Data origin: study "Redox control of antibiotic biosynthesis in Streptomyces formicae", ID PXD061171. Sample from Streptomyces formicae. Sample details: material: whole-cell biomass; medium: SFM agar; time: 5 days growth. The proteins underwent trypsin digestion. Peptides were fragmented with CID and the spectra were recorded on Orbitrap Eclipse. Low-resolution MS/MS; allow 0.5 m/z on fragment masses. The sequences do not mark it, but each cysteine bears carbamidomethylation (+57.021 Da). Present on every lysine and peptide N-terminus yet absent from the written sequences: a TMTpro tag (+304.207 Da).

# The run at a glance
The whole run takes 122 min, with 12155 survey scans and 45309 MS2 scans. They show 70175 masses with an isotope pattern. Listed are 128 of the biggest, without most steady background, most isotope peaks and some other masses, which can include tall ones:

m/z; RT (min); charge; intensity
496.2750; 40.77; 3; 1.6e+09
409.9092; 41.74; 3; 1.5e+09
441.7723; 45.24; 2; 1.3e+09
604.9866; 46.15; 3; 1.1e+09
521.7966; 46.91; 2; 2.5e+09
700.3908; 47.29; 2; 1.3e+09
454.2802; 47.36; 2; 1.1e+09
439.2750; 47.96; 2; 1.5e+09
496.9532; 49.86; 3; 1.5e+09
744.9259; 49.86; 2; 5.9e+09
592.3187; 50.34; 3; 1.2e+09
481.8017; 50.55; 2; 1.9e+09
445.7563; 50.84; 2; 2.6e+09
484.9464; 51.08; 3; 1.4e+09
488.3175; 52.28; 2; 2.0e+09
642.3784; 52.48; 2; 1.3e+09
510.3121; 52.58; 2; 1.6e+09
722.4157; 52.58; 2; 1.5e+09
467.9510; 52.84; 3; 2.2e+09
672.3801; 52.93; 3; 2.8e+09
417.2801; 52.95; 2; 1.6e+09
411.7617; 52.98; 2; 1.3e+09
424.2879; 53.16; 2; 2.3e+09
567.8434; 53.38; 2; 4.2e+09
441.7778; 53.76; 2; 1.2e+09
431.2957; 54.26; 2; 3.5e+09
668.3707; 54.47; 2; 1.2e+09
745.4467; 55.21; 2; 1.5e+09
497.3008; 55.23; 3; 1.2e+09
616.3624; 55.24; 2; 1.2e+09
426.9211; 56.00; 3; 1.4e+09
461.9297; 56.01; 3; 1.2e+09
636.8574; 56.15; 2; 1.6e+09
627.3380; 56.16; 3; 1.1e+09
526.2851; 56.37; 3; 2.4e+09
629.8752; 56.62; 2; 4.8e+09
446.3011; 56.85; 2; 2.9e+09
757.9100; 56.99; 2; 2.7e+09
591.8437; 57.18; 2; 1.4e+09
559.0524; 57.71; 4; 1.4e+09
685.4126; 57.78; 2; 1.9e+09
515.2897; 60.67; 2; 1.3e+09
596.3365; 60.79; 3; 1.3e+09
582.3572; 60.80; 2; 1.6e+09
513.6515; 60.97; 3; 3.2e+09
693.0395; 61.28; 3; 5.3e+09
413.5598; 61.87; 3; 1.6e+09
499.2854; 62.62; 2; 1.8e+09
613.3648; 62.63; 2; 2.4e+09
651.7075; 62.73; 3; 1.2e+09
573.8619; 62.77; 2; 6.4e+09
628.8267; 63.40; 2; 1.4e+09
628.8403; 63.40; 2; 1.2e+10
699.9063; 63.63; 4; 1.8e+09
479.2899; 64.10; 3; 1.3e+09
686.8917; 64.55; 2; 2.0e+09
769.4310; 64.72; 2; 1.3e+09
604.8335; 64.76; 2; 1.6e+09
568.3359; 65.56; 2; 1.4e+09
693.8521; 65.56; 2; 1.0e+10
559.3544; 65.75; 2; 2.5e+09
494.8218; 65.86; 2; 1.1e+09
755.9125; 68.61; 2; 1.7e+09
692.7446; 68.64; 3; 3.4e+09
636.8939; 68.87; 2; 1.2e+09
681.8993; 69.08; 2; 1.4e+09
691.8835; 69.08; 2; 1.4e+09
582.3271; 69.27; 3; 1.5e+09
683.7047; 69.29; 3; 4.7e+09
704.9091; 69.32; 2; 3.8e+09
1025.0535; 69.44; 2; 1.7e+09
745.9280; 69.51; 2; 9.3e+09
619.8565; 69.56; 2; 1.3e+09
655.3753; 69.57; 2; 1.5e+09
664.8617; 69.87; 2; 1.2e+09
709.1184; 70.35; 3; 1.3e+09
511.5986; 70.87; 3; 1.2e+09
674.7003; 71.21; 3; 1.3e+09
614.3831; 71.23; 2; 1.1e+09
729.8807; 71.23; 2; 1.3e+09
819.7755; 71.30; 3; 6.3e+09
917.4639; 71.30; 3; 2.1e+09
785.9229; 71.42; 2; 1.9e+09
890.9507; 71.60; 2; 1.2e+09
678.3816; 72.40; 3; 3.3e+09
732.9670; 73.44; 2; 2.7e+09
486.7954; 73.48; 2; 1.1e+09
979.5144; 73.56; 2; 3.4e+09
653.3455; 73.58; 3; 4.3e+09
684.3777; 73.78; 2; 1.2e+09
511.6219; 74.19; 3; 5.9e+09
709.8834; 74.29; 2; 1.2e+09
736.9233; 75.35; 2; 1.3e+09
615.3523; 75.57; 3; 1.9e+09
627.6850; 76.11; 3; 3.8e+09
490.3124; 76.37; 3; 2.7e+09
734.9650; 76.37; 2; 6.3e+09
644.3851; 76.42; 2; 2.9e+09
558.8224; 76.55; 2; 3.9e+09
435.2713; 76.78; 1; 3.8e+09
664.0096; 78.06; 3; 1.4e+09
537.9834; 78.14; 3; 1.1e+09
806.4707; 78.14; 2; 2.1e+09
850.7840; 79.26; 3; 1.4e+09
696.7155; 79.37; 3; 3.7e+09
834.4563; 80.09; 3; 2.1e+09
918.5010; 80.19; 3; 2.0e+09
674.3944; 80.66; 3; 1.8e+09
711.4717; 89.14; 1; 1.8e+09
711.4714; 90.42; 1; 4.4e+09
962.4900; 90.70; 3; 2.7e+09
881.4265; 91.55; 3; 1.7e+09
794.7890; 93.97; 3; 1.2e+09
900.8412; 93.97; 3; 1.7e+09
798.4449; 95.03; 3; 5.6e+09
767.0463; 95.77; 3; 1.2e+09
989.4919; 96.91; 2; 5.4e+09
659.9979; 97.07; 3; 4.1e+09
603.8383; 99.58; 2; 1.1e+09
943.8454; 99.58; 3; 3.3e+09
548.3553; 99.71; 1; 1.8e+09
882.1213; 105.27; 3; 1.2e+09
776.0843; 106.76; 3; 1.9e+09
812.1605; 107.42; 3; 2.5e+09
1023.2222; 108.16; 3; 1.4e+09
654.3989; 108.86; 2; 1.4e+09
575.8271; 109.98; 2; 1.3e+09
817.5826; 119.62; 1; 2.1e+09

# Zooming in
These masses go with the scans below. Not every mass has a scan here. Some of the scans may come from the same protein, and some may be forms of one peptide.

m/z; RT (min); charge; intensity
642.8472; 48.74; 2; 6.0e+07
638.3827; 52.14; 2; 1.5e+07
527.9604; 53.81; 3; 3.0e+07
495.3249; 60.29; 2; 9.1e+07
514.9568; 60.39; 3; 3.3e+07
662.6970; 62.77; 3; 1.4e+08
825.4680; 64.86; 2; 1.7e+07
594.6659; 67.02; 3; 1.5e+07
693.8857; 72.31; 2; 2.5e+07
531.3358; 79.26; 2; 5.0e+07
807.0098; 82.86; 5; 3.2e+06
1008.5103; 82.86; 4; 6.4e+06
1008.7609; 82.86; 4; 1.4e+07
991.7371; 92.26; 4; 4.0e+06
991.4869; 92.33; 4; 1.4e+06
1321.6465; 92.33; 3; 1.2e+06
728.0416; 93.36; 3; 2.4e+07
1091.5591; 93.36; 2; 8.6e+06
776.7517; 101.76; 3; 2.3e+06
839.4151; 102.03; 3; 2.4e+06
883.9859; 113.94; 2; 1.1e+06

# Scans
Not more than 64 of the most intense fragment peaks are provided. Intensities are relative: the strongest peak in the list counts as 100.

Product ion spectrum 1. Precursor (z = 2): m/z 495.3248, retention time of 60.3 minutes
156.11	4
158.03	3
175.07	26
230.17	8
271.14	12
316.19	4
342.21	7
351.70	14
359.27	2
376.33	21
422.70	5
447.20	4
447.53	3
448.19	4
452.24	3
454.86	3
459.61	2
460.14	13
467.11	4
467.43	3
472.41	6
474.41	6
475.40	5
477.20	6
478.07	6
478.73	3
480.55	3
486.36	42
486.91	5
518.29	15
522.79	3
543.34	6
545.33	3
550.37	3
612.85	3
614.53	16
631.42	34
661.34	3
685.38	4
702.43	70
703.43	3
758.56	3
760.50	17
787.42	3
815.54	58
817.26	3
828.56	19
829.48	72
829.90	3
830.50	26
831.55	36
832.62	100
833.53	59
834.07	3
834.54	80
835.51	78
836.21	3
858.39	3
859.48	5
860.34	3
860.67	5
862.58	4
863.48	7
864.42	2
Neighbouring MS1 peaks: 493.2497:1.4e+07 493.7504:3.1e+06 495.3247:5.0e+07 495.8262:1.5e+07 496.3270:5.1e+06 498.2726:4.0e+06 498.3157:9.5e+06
Fragment assignments:
- y_1 +R, 175.07
- y_3 +AL, 359.27
- y_4 +L, 472.41
- y_5 +A, 543.34
- y_6 +A, 614.53
- b_1 +A, 376.33
- b_2 +A, 447.20
- b_3 +A, 518.29
- b_4 +L, 631.42
- b_5 +A, 702.43
- b_6 +L, 815.54
- y_2-NH3, 271.14
- y_3-NH3, 342.21
- parent-H2O^2, 486.36
- b_5 13C, 703.43
Candidates:
1. AAALALR, confident, 99%
From: Molybdopterin-guanine dinucleotide biosynthesis protein MobA (KY5_4123, A0A291QBQ7)

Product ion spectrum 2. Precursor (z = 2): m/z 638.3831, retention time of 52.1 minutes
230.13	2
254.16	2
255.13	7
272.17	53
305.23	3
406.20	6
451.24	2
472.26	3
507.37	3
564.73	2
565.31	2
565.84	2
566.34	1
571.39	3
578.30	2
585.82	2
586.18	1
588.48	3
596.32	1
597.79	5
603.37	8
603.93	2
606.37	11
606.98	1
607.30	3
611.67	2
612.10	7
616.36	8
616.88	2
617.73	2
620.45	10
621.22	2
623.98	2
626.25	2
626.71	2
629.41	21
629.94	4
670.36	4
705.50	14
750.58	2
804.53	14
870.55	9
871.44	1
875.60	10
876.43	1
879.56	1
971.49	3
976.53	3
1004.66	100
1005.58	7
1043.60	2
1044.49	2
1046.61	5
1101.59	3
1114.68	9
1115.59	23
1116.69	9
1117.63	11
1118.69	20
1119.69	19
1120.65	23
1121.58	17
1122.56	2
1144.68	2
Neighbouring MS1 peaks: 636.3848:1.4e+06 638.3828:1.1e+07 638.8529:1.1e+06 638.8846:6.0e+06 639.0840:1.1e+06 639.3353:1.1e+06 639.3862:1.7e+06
Fragment assignments:
- y_2 +PR, 272.17
- y_4 +AE, 472.26
- y_5 +V, 571.39
- y_6 +V, 670.36
- y_8 +TV, 870.55
- b_1 +T, 406.20
- b_2 +T, 507.37
- b_3 +V, 606.37
- b_4 +V, 705.50
- b_5 +V, 804.53
- b_6 +A, 875.60
- b_7 +E, 1004.66
- b_8 +P, 1101.59
- y_2-H2O, 254.16
- y_2-NH3, 255.13
- b_3-H2O, 588.48
- a_7, 976.53
- parent-H2O^2, 629.41
- y_8 13C, 871.44
- b_6 13C, 876.43
- b_7 13C, 1005.58
Candidates:
1. TTVVVAEPR, confident, 99%
From: Molybdopterin-guanine dinucleotide biosynthesis protein MobA (KY5_4123, A0A291QBQ7)

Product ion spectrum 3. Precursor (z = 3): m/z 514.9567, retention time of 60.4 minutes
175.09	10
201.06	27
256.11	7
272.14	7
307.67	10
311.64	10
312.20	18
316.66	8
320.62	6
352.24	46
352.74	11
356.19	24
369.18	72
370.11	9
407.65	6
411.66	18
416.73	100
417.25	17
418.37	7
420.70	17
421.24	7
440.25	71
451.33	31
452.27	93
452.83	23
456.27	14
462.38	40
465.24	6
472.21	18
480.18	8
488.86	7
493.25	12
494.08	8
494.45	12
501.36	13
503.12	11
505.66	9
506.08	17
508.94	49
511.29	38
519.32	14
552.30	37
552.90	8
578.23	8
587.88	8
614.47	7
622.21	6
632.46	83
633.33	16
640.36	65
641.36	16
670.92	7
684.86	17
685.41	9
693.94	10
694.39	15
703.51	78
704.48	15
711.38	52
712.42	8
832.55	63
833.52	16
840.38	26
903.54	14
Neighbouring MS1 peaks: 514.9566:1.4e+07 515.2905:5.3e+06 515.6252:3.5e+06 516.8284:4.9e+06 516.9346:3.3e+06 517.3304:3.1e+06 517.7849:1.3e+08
Fragment assignments:
- y_1 +R, 175.09
- y_2 +H, 312.20
- y_3 +G, 369.18
- y_4 +A, 440.25
- y_5 +A, 511.29
- y_5^2, 256.11
- y_6 +E, 640.36
- y_6^2, 320.62
- y_7 +A, 711.38
- y_7^2, 356.19
- y_8 +E, 840.38
- y_8^2, 420.70
- y_9^2 +A, 456.27
- b_1 +L, 418.37
- b_2 +T, 519.32
- b_3 +L, 632.46
- b_4 +A, 703.51
- b_5 +E, 832.55
- b_6 +A, 903.54
- b_6^2, 452.27
- b_8^2 +EA, 552.30
- b_9^2 +A, 587.88
- b_11^2 +GH, 684.86
- y_5-H2O, 493.25
- y_7-NH3, 694.39
- b_2-H2O, 501.36
- b_3-H2O, 614.47
- y_3-NH3 or b_4^2, 352.24
- parent-H2O^3, 508.94
- y_3 13C, 370.11
- b_3 13C, 633.33
- y_6 13C, 641.36
- b_4 13C, 704.48
- y_7 13C, 712.42
- b_5 13C, 833.52
Candidates:
1. LTLAEAEAAGHR, confident, 99%
From: PF00070 family, FAD-dependent NAD(P)-disulfide oxidoreductase (KY5_7475, A0A291QM00)

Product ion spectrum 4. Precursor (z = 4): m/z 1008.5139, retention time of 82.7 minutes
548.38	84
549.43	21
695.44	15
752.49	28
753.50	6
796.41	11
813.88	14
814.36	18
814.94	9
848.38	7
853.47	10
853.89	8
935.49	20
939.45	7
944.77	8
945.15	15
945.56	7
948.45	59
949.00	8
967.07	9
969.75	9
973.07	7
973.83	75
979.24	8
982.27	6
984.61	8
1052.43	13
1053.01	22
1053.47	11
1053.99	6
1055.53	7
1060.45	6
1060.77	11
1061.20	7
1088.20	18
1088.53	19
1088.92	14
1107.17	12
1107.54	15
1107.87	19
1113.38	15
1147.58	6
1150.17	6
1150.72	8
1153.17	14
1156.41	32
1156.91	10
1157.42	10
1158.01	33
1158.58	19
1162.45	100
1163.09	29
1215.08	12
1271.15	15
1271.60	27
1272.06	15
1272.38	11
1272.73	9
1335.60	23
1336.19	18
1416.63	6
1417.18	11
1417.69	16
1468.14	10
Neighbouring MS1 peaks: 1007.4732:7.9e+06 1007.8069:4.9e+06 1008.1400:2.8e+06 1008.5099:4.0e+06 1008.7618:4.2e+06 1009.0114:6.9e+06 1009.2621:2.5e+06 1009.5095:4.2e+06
Fragment assignments:
- y_2 +PK, 548.38
- y_3 +F, 695.44
- y_4 +G, 752.49
- y_5 +T, 853.47
- b_13^2, 813.88
- b_17^2, 1052.43
- b_19^2 +PI, 1158.01
- b_20^2 +N, 1215.08
- b_21^2 +I, 1271.60
- b_22^2 +Q, 1335.60
- b_23^2 +Y, 1417.18
- y_18-H2O^2, 1150.72
- y_2 13C, 549.43
- y_4 13C, 753.50
Candidates:
1. VTETELAAHEAGLSCDDPINIQYTSGTTGFPK, fairly confident, 90%
From: Acetoacetyl-CoA synthetase / Long-chain-fatty-acid--CoA ligase (KY5_6528, A0A291QJ60)

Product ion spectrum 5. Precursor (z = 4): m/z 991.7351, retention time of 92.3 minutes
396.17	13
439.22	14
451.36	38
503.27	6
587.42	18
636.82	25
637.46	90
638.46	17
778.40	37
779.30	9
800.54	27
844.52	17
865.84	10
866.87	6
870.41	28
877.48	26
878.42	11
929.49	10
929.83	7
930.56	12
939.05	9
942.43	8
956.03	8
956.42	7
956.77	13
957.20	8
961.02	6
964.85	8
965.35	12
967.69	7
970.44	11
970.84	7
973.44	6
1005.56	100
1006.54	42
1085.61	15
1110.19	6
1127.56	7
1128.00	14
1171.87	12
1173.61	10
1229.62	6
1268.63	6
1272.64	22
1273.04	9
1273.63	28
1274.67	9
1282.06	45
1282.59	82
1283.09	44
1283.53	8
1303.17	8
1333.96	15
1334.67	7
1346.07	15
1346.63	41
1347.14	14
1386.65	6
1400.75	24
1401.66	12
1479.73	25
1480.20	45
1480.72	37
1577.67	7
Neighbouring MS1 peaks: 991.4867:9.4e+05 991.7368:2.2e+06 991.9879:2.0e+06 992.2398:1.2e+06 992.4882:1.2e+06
Fragment assignments:
- y_1 +K, 451.36
- y_2 +W, 637.46
- y_3 +Y, 800.54
- y_4 +E, 929.49
- y_6 +VG, 1085.61
- y_13^2, 929.83
- y_19^2, 1282.59
- y_20^2 +Q, 1346.07
- b_5, 778.40
- b_6 +V, 877.48
- b_6^2, 439.22
- b_7 +Q, 1005.56
- b_7^2, 503.27
- b_9 +PA, 1173.61
- b_9^2, 587.42
- b_10 +V, 1272.64
- b_11 +Q, 1400.75
- b_22^2, 1303.17
- y_21-H2O^2, 1386.65
- b_21-H2O^2, 1229.62
- b_10^2 or y_7^2, 636.82
- y_23^2 or b_12-H2O, 1479.73
- y_2 13C, 638.46
- b_5 13C, 779.30
- b_6 13C, 878.42
- b_7 13C, 1006.54
- b_11 13C, 1401.66
Candidates:
1. ADGTEVQPAVQPEEFTTQGDAESWVGEYWK at M+1, fairly confident, 90%
From: Uncharacterized protein (KY5_2156c, A0A291Q6V9)

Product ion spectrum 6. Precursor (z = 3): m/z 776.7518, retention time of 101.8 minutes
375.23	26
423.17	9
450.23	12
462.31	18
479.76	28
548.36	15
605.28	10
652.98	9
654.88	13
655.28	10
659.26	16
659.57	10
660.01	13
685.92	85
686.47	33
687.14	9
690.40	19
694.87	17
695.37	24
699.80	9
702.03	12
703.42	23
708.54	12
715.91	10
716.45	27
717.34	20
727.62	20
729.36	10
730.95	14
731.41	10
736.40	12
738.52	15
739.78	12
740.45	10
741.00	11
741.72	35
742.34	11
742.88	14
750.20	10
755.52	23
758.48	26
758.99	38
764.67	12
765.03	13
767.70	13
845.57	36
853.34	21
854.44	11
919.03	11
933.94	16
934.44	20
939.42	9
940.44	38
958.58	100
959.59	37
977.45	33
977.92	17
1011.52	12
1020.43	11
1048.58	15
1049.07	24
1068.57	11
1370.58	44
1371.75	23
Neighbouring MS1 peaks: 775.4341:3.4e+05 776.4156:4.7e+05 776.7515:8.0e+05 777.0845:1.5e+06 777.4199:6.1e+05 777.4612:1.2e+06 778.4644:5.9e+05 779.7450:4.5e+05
Fragment assignments:
- y_3 +SLR, 375.23
- y_4 +S, 462.31
- y_6 +DL, 690.40
- y_7 +Y, 853.34
- y_8 +S, 940.44
- y_9 +A, 1011.52
- y_12 +PDF, 1370.58
- y_12^2, 685.92
- y_13^2 +L, 742.34
- b_4, 731.41
- b_5 +N, 845.57
- b_6 +L, 958.58
- b_9^2 +PDF, 659.57
- b_10^2 +A, 695.37
- b_11^2 +S, 738.52
- b_14^2 +YDL, 934.44
- b_15^2 +S, 977.45
- b_11-H2O^2, 729.36
- b_17-H2O^2, 1068.57
- a_4, 703.42
- y_7 13C, 854.44
- b_6 13C, 959.59
- y_12 13C, 1371.75
Candidates:
1. IAELNLPDFASYDLSSLR, confident, 99%
From: Acetoacetyl-CoA synthetase / Long-chain-fatty-acid--CoA ligase (KY5_6528, A0A291QJ60)

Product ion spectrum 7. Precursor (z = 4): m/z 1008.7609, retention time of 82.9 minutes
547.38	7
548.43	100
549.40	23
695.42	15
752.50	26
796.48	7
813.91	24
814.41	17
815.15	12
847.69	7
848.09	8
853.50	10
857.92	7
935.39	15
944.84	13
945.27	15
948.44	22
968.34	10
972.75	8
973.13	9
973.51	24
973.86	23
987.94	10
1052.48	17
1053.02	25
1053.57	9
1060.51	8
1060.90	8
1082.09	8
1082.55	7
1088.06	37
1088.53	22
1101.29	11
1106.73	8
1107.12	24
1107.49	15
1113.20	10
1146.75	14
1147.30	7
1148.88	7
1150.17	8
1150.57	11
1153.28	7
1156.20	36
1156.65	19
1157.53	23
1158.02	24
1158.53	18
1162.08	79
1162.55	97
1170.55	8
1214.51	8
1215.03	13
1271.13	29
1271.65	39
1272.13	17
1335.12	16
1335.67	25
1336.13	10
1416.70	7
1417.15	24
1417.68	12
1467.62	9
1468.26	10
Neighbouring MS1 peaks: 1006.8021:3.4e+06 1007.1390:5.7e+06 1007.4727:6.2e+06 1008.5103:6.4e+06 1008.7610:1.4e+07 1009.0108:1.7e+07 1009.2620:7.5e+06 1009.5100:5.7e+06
Fragment assignments:
- y_2 +PK, 548.43
- y_3 +F, 695.42
- y_4 +G, 752.50
- y_5 +T, 853.50
- b_13^2, 813.91
- b_17^2, 1052.48
- b_18^2 +P, 1101.29
- b_19^2 +I, 1158.02
- b_20^2 +N, 1215.03
- b_21^2 +I, 1271.13
- b_22^2 +Q, 1335.12
- b_23^2 +Y, 1417.15
- b_24^2 +T, 1467.62
- y_2 13C, 549.40
Candidates:
1. VTETELAAHEAGLSCDDPINIQYTSGTTGFPK at M+1, fairly confident, 85%
From: Acetoacetyl-CoA synthetase / Long-chain-fatty-acid--CoA ligase (KY5_6528, A0A291QJ60)

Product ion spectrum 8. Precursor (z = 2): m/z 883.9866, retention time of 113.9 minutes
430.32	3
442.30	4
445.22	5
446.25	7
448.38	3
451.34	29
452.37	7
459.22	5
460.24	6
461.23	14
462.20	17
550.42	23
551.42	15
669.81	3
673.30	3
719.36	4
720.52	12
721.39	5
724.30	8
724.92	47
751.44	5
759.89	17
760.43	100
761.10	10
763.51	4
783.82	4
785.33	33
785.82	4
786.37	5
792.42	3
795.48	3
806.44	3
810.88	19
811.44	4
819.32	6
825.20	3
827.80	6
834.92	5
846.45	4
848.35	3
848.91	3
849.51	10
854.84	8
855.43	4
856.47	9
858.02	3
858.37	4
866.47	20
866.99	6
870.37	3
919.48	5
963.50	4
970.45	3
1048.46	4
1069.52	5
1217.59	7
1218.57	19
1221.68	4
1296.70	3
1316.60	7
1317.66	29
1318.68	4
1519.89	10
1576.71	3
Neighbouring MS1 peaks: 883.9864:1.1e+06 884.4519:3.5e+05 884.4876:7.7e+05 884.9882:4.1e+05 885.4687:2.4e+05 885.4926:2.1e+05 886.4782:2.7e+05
Fragment assignments: -
Candidates: not identified

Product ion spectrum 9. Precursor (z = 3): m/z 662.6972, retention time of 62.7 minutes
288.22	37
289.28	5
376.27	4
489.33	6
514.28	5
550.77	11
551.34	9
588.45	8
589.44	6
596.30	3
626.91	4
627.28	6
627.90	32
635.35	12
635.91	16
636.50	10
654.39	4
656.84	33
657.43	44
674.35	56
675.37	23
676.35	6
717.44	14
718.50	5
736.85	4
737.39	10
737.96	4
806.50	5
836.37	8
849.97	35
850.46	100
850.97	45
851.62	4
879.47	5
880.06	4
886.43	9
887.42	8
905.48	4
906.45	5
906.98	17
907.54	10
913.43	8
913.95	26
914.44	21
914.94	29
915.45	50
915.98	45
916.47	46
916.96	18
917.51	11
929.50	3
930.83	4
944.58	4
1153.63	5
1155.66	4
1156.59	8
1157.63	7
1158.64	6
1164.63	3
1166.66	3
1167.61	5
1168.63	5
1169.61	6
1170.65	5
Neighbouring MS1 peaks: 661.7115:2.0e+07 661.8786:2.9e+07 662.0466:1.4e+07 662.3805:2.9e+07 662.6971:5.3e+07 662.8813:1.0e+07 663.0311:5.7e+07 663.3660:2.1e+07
Fragment assignments:
- y_2 +LR, 288.22
- y_4 +PE, 514.28
- y_5 +C, 674.35
- y_7 +PD, 886.43
- y_10^2 +QVR, 635.35
- b_1 +A, 376.27
- b_2 +L, 489.33
- b_3 +V, 588.45
- b_4 +E, 717.44
- b_6 +QV, 944.58
- b_7^2 +R, 550.77
- b_10^2 +PDC, 737.39
- b_12^2 +PE, 849.97
- b_13^2 +L, 906.98
- y_5 13C, 675.37
- b_4 13C, 718.50
Candidates:
1. ALVEQVRPDCPELR, confident, 99%
From: Acetoacetyl-CoA synthetase / Long-chain-fatty-acid--CoA ligase (KY5_6528, A0A291QJ60)

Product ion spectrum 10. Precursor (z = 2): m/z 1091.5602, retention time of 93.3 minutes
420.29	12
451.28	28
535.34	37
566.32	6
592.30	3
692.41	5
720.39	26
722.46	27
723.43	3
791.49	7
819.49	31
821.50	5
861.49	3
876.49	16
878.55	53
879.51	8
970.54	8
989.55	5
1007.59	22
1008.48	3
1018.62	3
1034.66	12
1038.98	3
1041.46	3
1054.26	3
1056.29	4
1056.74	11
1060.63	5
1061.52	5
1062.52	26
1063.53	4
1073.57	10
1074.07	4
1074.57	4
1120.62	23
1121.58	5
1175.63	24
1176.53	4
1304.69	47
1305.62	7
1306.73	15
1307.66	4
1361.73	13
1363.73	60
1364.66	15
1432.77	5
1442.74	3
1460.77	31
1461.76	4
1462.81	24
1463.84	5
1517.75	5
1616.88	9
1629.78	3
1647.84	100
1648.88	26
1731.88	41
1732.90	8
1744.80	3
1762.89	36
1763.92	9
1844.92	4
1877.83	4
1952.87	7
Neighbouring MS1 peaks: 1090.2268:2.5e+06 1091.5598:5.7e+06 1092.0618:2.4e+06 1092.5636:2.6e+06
Fragment assignments:
- y_3 +LYR, 451.28
- y_4 +D, 566.32
- y_6 +GV, 722.46
- y_7 +V, 821.50
- y_8 +G, 878.55
- y_9 +E, 1007.59
- y_10 +L, 1120.62
- y_11 +W, 1306.73
- y_12 +G, 1363.73
- y_13 +V, 1462.81
- y_15 +GQ, 1647.84
- y_16 +D, 1762.89
- b_1 +D, 420.29
- b_2 +D, 535.34
- b_3 +G, 592.30
- b_4 +Q, 720.39
- b_5 +V, 819.49
- b_6 +G, 876.49
- b_7 +W, 1062.52
- b_8 +L, 1175.63
- b_9 +E, 1304.69
- b_10 +G, 1361.73
- b_11 +V, 1460.77
- b_12 +G, 1517.75
- b_13 +V, 1616.88
- b_14 +D, 1731.88
- b_15 +L, 1844.92
- y_8-NH3, 861.49
- y_9-H2O, 989.55
- y_15-H2O, 1629.78
- y_16-H2O, 1744.80
- b_11-H2O, 1442.74
- a_4, 692.41
- a_5, 791.49
- a_7, 1034.66
- a_11, 1432.77
- y_6 13C, 723.43
- y_8 13C, 879.51
- y_9 13C, 1008.48
- b_7 13C, 1063.53
- y_10 13C, 1121.58
- b_8 13C, 1176.53
- b_9 13C, 1305.62
- y_11 13C, 1307.66
- y_12 13C, 1364.66
- b_11 13C, 1461.76
- y_13 13C, 1463.84
- y_15 13C, 1648.88
- b_14 13C, 1732.90
- y_16 13C, 1763.92
Candidates:
1. DDGQVGWLEGVGVDLYR, confident, 99%
From: PF00070 family, FAD-dependent NAD(P)-disulfide oxidoreductase (KY5_7475, A0A291QM00)

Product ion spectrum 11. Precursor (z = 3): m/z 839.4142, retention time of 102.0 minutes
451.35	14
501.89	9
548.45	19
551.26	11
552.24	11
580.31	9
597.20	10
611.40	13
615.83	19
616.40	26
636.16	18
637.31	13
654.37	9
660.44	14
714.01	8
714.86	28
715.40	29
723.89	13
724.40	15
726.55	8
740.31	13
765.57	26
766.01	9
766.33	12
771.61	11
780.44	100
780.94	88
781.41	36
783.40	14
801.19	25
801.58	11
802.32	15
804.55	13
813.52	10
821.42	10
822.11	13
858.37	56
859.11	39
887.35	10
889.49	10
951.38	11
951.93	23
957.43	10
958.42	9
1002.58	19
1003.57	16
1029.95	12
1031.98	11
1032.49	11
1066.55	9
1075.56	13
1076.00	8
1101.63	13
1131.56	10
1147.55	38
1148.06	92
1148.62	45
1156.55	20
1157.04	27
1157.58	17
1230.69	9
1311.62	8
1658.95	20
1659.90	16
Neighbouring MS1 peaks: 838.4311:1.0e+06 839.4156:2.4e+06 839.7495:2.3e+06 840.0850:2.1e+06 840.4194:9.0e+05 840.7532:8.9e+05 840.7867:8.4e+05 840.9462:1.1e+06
Fragment assignments:
- y_6, 801.19
- y_7 +G, 858.37
- y_8 +V, 957.43
- b_4, 660.44
- b_7 +SAA, 889.49
- b_8 +I, 1002.58
- b_9 +V, 1101.63
- b_10 +E, 1230.69
- b_10^2, 615.83
- b_12^2 +SE, 723.89
- b_13^2 +L, 780.44
- b_14 +V, 1658.95
- b_16^2 +GG, 887.35
- b_17^2 +E, 951.93
- b_18^2 +C, 1031.98
- b_20^2 +SY, 1157.04
- y_4-H2O, 597.20
- b_12-H2O^2, 714.86
- b_13-H2O^2, 771.61
- b_20-H2O^2, 1147.55
- b_8 13C, 1003.57
- b_14 13C, 1659.90
Candidates:
1. ANGLSAAIVESELVGGECSYW, fairly confident, 90%
From: PF00070 family, FAD-dependent NAD(P)-disulfide oxidoreductase (KY5_7475, A0A291QM00)

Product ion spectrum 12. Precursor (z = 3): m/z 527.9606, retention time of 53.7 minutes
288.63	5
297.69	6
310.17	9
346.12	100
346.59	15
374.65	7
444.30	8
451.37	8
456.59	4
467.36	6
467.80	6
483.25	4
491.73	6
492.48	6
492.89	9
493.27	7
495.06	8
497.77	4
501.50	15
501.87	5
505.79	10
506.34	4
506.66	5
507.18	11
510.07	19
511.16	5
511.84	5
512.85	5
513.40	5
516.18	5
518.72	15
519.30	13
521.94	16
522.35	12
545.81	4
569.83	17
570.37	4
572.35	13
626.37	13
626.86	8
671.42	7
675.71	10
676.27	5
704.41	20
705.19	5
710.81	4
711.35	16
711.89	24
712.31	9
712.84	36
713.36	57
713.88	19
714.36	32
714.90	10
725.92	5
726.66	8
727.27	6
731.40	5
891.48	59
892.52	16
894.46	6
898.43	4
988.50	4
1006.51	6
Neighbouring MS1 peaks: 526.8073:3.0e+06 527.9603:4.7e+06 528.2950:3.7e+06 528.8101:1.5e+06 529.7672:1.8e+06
Fragment assignments:
- y_4, 444.30
- y_5 +Q, 572.35
- y_6 +V, 671.42
- y_8 +GY, 891.48
- y_9 +D, 1006.51
- b_3^2 +RDD, 346.12
- b_6^2 +GYV, 505.79
- b_7^2 +Q, 569.83
- b_8^2 +I, 626.37
- b_9^2 +V, 675.71
- b_10^2 +G, 704.41
- b_4-NH3, 731.40
- parent-H2O^3, 521.94
- y_8 13C, 892.52
Candidates:
1. RDDGYVQIVGR, confident, 99%
From: Acetoacetyl-CoA synthetase / Long-chain-fatty-acid--CoA ligase (KY5_6528, A0A291QJ60)

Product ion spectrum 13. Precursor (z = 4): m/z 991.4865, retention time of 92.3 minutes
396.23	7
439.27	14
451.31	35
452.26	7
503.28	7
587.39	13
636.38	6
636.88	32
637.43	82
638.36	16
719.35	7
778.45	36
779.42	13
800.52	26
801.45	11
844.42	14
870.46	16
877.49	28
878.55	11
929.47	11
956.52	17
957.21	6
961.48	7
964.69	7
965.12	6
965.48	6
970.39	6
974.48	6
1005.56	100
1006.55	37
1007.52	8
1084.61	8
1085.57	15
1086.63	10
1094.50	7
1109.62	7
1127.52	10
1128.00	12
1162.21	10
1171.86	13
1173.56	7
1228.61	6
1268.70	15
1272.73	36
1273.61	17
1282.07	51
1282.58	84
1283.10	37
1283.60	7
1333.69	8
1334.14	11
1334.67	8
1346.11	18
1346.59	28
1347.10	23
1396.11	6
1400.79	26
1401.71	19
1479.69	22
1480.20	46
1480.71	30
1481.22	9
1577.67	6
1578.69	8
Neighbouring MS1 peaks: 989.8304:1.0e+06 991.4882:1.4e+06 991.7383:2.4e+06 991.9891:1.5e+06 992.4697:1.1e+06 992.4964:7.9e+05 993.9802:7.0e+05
Fragment assignments:
- y_1 +K, 451.31
- y_2 +W, 637.43
- y_3 +Y, 800.52
- y_4 +E, 929.47
- y_7^2 +WVG, 636.38
- y_19^2, 1282.58
- y_20^2 +Q, 1346.11
- y_23^2 +PAV, 1479.69
- b_5, 778.45
- b_6 +V, 877.49
- b_6^2, 439.27
- b_7 +Q, 1005.56
- b_7^2, 503.28
- b_9 +PA, 1173.56
- b_9^2, 587.39
- b_10 +V, 1272.73
- b_11 +Q, 1400.79
- b_23^2, 1347.10
- b_8-H2O, 1084.61
- y_6 or b_8-NH3, 1085.57
- y_1 13C, 452.26
- y_2 13C, 638.36
- b_5 13C, 779.42
- y_3 13C, 801.45
- b_6 13C, 878.55
- b_7 13C, 1006.55
- b_10 13C, 1273.61
- b_11 13C, 1401.71
Candidates:
1. ADGTEVQPAVQPEEFTTQGDAESWVGEYWK, fairly confident, 90%
From: Uncharacterized protein (KY5_2156c, A0A291Q6V9)

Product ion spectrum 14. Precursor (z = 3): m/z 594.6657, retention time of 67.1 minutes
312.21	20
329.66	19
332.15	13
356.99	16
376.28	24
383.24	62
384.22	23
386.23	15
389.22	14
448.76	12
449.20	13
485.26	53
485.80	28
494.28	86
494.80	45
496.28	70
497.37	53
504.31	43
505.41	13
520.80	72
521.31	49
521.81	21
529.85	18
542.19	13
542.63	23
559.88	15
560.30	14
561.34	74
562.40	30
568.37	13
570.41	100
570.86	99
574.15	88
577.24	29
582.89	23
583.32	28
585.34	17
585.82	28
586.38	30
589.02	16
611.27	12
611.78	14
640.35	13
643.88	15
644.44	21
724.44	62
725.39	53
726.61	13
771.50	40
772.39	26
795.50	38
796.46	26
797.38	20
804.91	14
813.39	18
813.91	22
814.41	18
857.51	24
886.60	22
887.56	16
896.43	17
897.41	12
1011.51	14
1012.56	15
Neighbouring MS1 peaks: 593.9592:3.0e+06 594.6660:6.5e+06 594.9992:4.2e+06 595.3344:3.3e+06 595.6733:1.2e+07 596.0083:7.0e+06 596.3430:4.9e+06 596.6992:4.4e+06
Fragment assignments:
- y_2 +HR, 312.21
- y_3 +A, 383.24
- y_4 +L, 496.28
- y_6 +EV, 724.44
- y_7 +A, 795.50
- y_8 +T, 896.43
- y_8^2, 448.76
- y_9 +D, 1011.51
- y_11^2 +PL, 611.27
- b_1 +A, 376.28
- b_2 +Q, 504.31
- b_3 +G, 561.34
- b_5 +PL, 771.50
- b_6 +D, 886.60
- b_7^2 +T, 494.28
- b_8^2 +A, 529.85
- b_10^2 +EV, 643.88
- b_13^2 +LAH, 804.91
- b_7-H2O^2, 485.26
- b_8-H2O^2, 520.80
- b_9-H2O^2, 585.34
- parent-H2O^3, 589.02
- y_3 13C, 384.22
- b_2 13C, 505.41
- b_3 13C, 562.40
- b_6 13C, 887.56
- y_8 13C, 897.41
Candidates:
1. AQGPLDTAEVLAHR, confident, 99%
From: PF00070 family, FAD-dependent NAD(P)-disulfide oxidoreductase (KY5_7475, A0A291QM00)

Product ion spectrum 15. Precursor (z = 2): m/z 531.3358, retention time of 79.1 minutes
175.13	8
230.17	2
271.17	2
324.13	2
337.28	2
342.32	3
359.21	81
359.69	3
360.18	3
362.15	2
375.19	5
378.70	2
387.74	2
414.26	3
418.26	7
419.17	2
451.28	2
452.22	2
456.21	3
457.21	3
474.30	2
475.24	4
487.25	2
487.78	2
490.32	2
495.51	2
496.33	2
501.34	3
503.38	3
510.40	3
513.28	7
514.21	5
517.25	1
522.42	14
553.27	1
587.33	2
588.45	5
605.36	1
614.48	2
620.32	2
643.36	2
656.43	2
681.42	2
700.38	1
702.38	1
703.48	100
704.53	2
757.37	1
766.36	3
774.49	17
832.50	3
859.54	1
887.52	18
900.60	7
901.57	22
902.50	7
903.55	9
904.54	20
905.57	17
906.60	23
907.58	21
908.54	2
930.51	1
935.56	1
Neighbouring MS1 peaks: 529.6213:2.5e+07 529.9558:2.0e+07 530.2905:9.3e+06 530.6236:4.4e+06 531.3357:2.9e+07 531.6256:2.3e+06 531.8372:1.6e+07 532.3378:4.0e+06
Fragment assignments:
- y_1 +R, 175.13
- y_3 +AL, 359.21
- y_4 +D, 474.30
- y_5 +L, 587.33
- b_2 +GL, 475.24
- b_3 +L, 588.45
- b_4 +D, 703.48
- b_5 +A, 774.49
- b_6 +L, 887.52
- y_2-NH3, 271.17
- y_4-H2O, 456.21
- parent-H2O^2, 522.42
- b_4 13C, 704.53
Candidates:
1. GLLDALR, leaning, 80%
2. GLIDALR, doubtful, 10%
3. GLIDAIR, doubtful, 10%
I/L variants: identical fragment masses.
From: Molybdopterin-guanine dinucleotide biosynthesis protein MobA (KY5_4123, A0A291QBQ7)

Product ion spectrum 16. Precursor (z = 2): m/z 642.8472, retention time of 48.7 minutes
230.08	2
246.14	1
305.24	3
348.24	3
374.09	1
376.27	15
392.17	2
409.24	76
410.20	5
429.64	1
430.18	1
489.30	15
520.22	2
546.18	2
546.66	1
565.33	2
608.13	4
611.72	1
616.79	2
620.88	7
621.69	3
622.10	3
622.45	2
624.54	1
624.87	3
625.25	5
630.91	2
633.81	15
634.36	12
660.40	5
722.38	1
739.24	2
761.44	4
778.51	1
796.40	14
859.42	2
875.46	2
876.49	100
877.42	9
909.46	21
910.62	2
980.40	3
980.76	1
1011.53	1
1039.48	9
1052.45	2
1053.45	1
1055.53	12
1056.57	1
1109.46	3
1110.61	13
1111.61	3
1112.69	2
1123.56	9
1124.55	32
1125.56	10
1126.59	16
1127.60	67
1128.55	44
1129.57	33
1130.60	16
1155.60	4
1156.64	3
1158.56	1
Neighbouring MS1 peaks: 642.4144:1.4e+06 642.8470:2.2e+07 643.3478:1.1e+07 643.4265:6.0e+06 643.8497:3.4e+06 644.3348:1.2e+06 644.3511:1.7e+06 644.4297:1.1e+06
Fragment assignments:
- y_2 +AR, 246.14
- y_3 +Y, 409.24
- y_5 +TD, 625.25
- y_7 +GN, 796.40
- y_8 +L, 909.46
- b_1 +A, 376.27
- b_2 +L, 489.30
- b_4 +GN, 660.40
- b_5 +T, 761.44
- b_6 +D, 876.49
- b_7 +Y, 1039.48
- b_8 +A, 1110.61
- y_3-NH3, 392.17
- b_6-NH3, 859.42
- a_1, 348.24
- parent-H2O^2, 633.81
- y_3 13C, 410.20
- b_6 13C, 877.42
- y_8 13C, 910.62
- b_8 13C, 1111.61
Candidates:
1. ALGNTDYAR, confident, 99%
From: UbiD family decarboxylase associated with menaquinone via futalosine (KY5_4600, A0A291QDH7)

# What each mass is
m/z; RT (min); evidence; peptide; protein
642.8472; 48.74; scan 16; ALGNTDYAR; UbiD family decarboxylase associated with menaquinone via futalosine (A0A291QDH7)
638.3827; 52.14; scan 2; TTVVVAEPR; Molybdopterin-guanine dinucleotide biosynthesis protein MobA (A0A291QBQ7)
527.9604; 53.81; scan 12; RDDGYVQIVGR; Acetoacetyl-CoA synthetase / Long-chain-fatty-acid--CoA ligase (A0A291QJ60)
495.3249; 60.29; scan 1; AAALALR; Molybdopterin-guanine dinucleotide biosynthesis protein MobA (A0A291QBQ7)
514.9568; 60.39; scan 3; LTLAEAEAAGHR; PF00070 family, FAD-dependent NAD(P)-disulfide oxidoreductase (A0A291QM00)
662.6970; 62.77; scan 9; ALVEQVRPDCPELR; Acetoacetyl-CoA synthetase / Long-chain-fatty-acid--CoA ligase (A0A291QJ60)
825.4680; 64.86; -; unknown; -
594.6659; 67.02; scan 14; AQGPLDTAEVLAHR; PF00070 family, FAD-dependent NAD(P)-disulfide oxidoreductase (A0A291QM00)
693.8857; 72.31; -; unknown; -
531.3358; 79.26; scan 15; GLLDALR (I or L uncertain); Molybdopterin-guanine dinucleotide biosynthesis protein MobA (A0A291QBQ7)
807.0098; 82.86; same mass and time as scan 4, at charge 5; VTETELAAHEAGLSCDDPINIQYTSGTTGFPK; Acetoacetyl-CoA synthetase / Long-chain-fatty-acid--CoA ligase (A0A291QJ60)
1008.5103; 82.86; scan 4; VTETELAAHEAGLSCDDPINIQYTSGTTGFPK; Acetoacetyl-CoA synthetase / Long-chain-fatty-acid--CoA ligase (A0A291QJ60)
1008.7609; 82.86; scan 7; VTETELAAHEAGLSCDDPINIQYTSGTTGFPK at M+1; Acetoacetyl-CoA synthetase / Long-chain-fatty-acid--CoA ligase (A0A291QJ60)
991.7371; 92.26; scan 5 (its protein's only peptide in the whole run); ADGTEVQPAVQPEEFTTQGDAESWVGEYWK at M+1; Uncharacterized protein (A0A291Q6V9) (rests on one peptide)
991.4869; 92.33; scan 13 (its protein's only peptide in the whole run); ADGTEVQPAVQPEEFTTQGDAESWVGEYWK; Uncharacterized protein (A0A291Q6V9) (rests on one peptide)
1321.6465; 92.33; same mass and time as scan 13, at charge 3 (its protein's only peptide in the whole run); ADGTEVQPAVQPEEFTTQGDAESWVGEYWK; Uncharacterized protein (A0A291Q6V9) (rests on one peptide)
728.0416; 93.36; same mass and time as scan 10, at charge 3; DDGQVGWLEGVGVDLYR; PF00070 family, FAD-dependent NAD(P)-disulfide oxidoreductase (A0A291QM00)
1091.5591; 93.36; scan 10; DDGQVGWLEGVGVDLYR; PF00070 family, FAD-dependent NAD(P)-disulfide oxidoreductase (A0A291QM00)
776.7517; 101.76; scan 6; IAELNLPDFASYDLSSLR; Acetoacetyl-CoA synthetase / Long-chain-fatty-acid--CoA ligase (A0A291QJ60)
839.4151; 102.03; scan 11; ANGLSAAIVESELVGGECSYW; PF00070 family, FAD-dependent NAD(P)-disulfide oxidoreductase (A0A291QM00)
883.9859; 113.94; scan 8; unknown; -

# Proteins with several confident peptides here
- Scans 1, 2 and 15: 3 peptides of Molybdopterin-guanine dinucleotide biosynthesis protein MobA (KY5_4123, A0A291QBQ7). These scans cover residues 52-60, 111-117 and 278-284 of its 308 residues.
- Scans 3, 10, 11 and 14: 4 peptides of PF00070 family, FAD-dependent NAD(P)-disulfide oxidoreductase (KY5_7475, A0A291QM00). These scans cover residues 27-47, 75-88, 97-113 and 374-385 of its 474 residues.
- Scans 4, 6, 7, 9 and 12: 4 peptides of Acetoacetyl-CoA synthetase / Long-chain-fatty-acid--CoA ligase (KY5_6528, A0A291QJ60). These scans cover residues 146-159, 179-210, 296-313 and 433-443 of its 549 residues.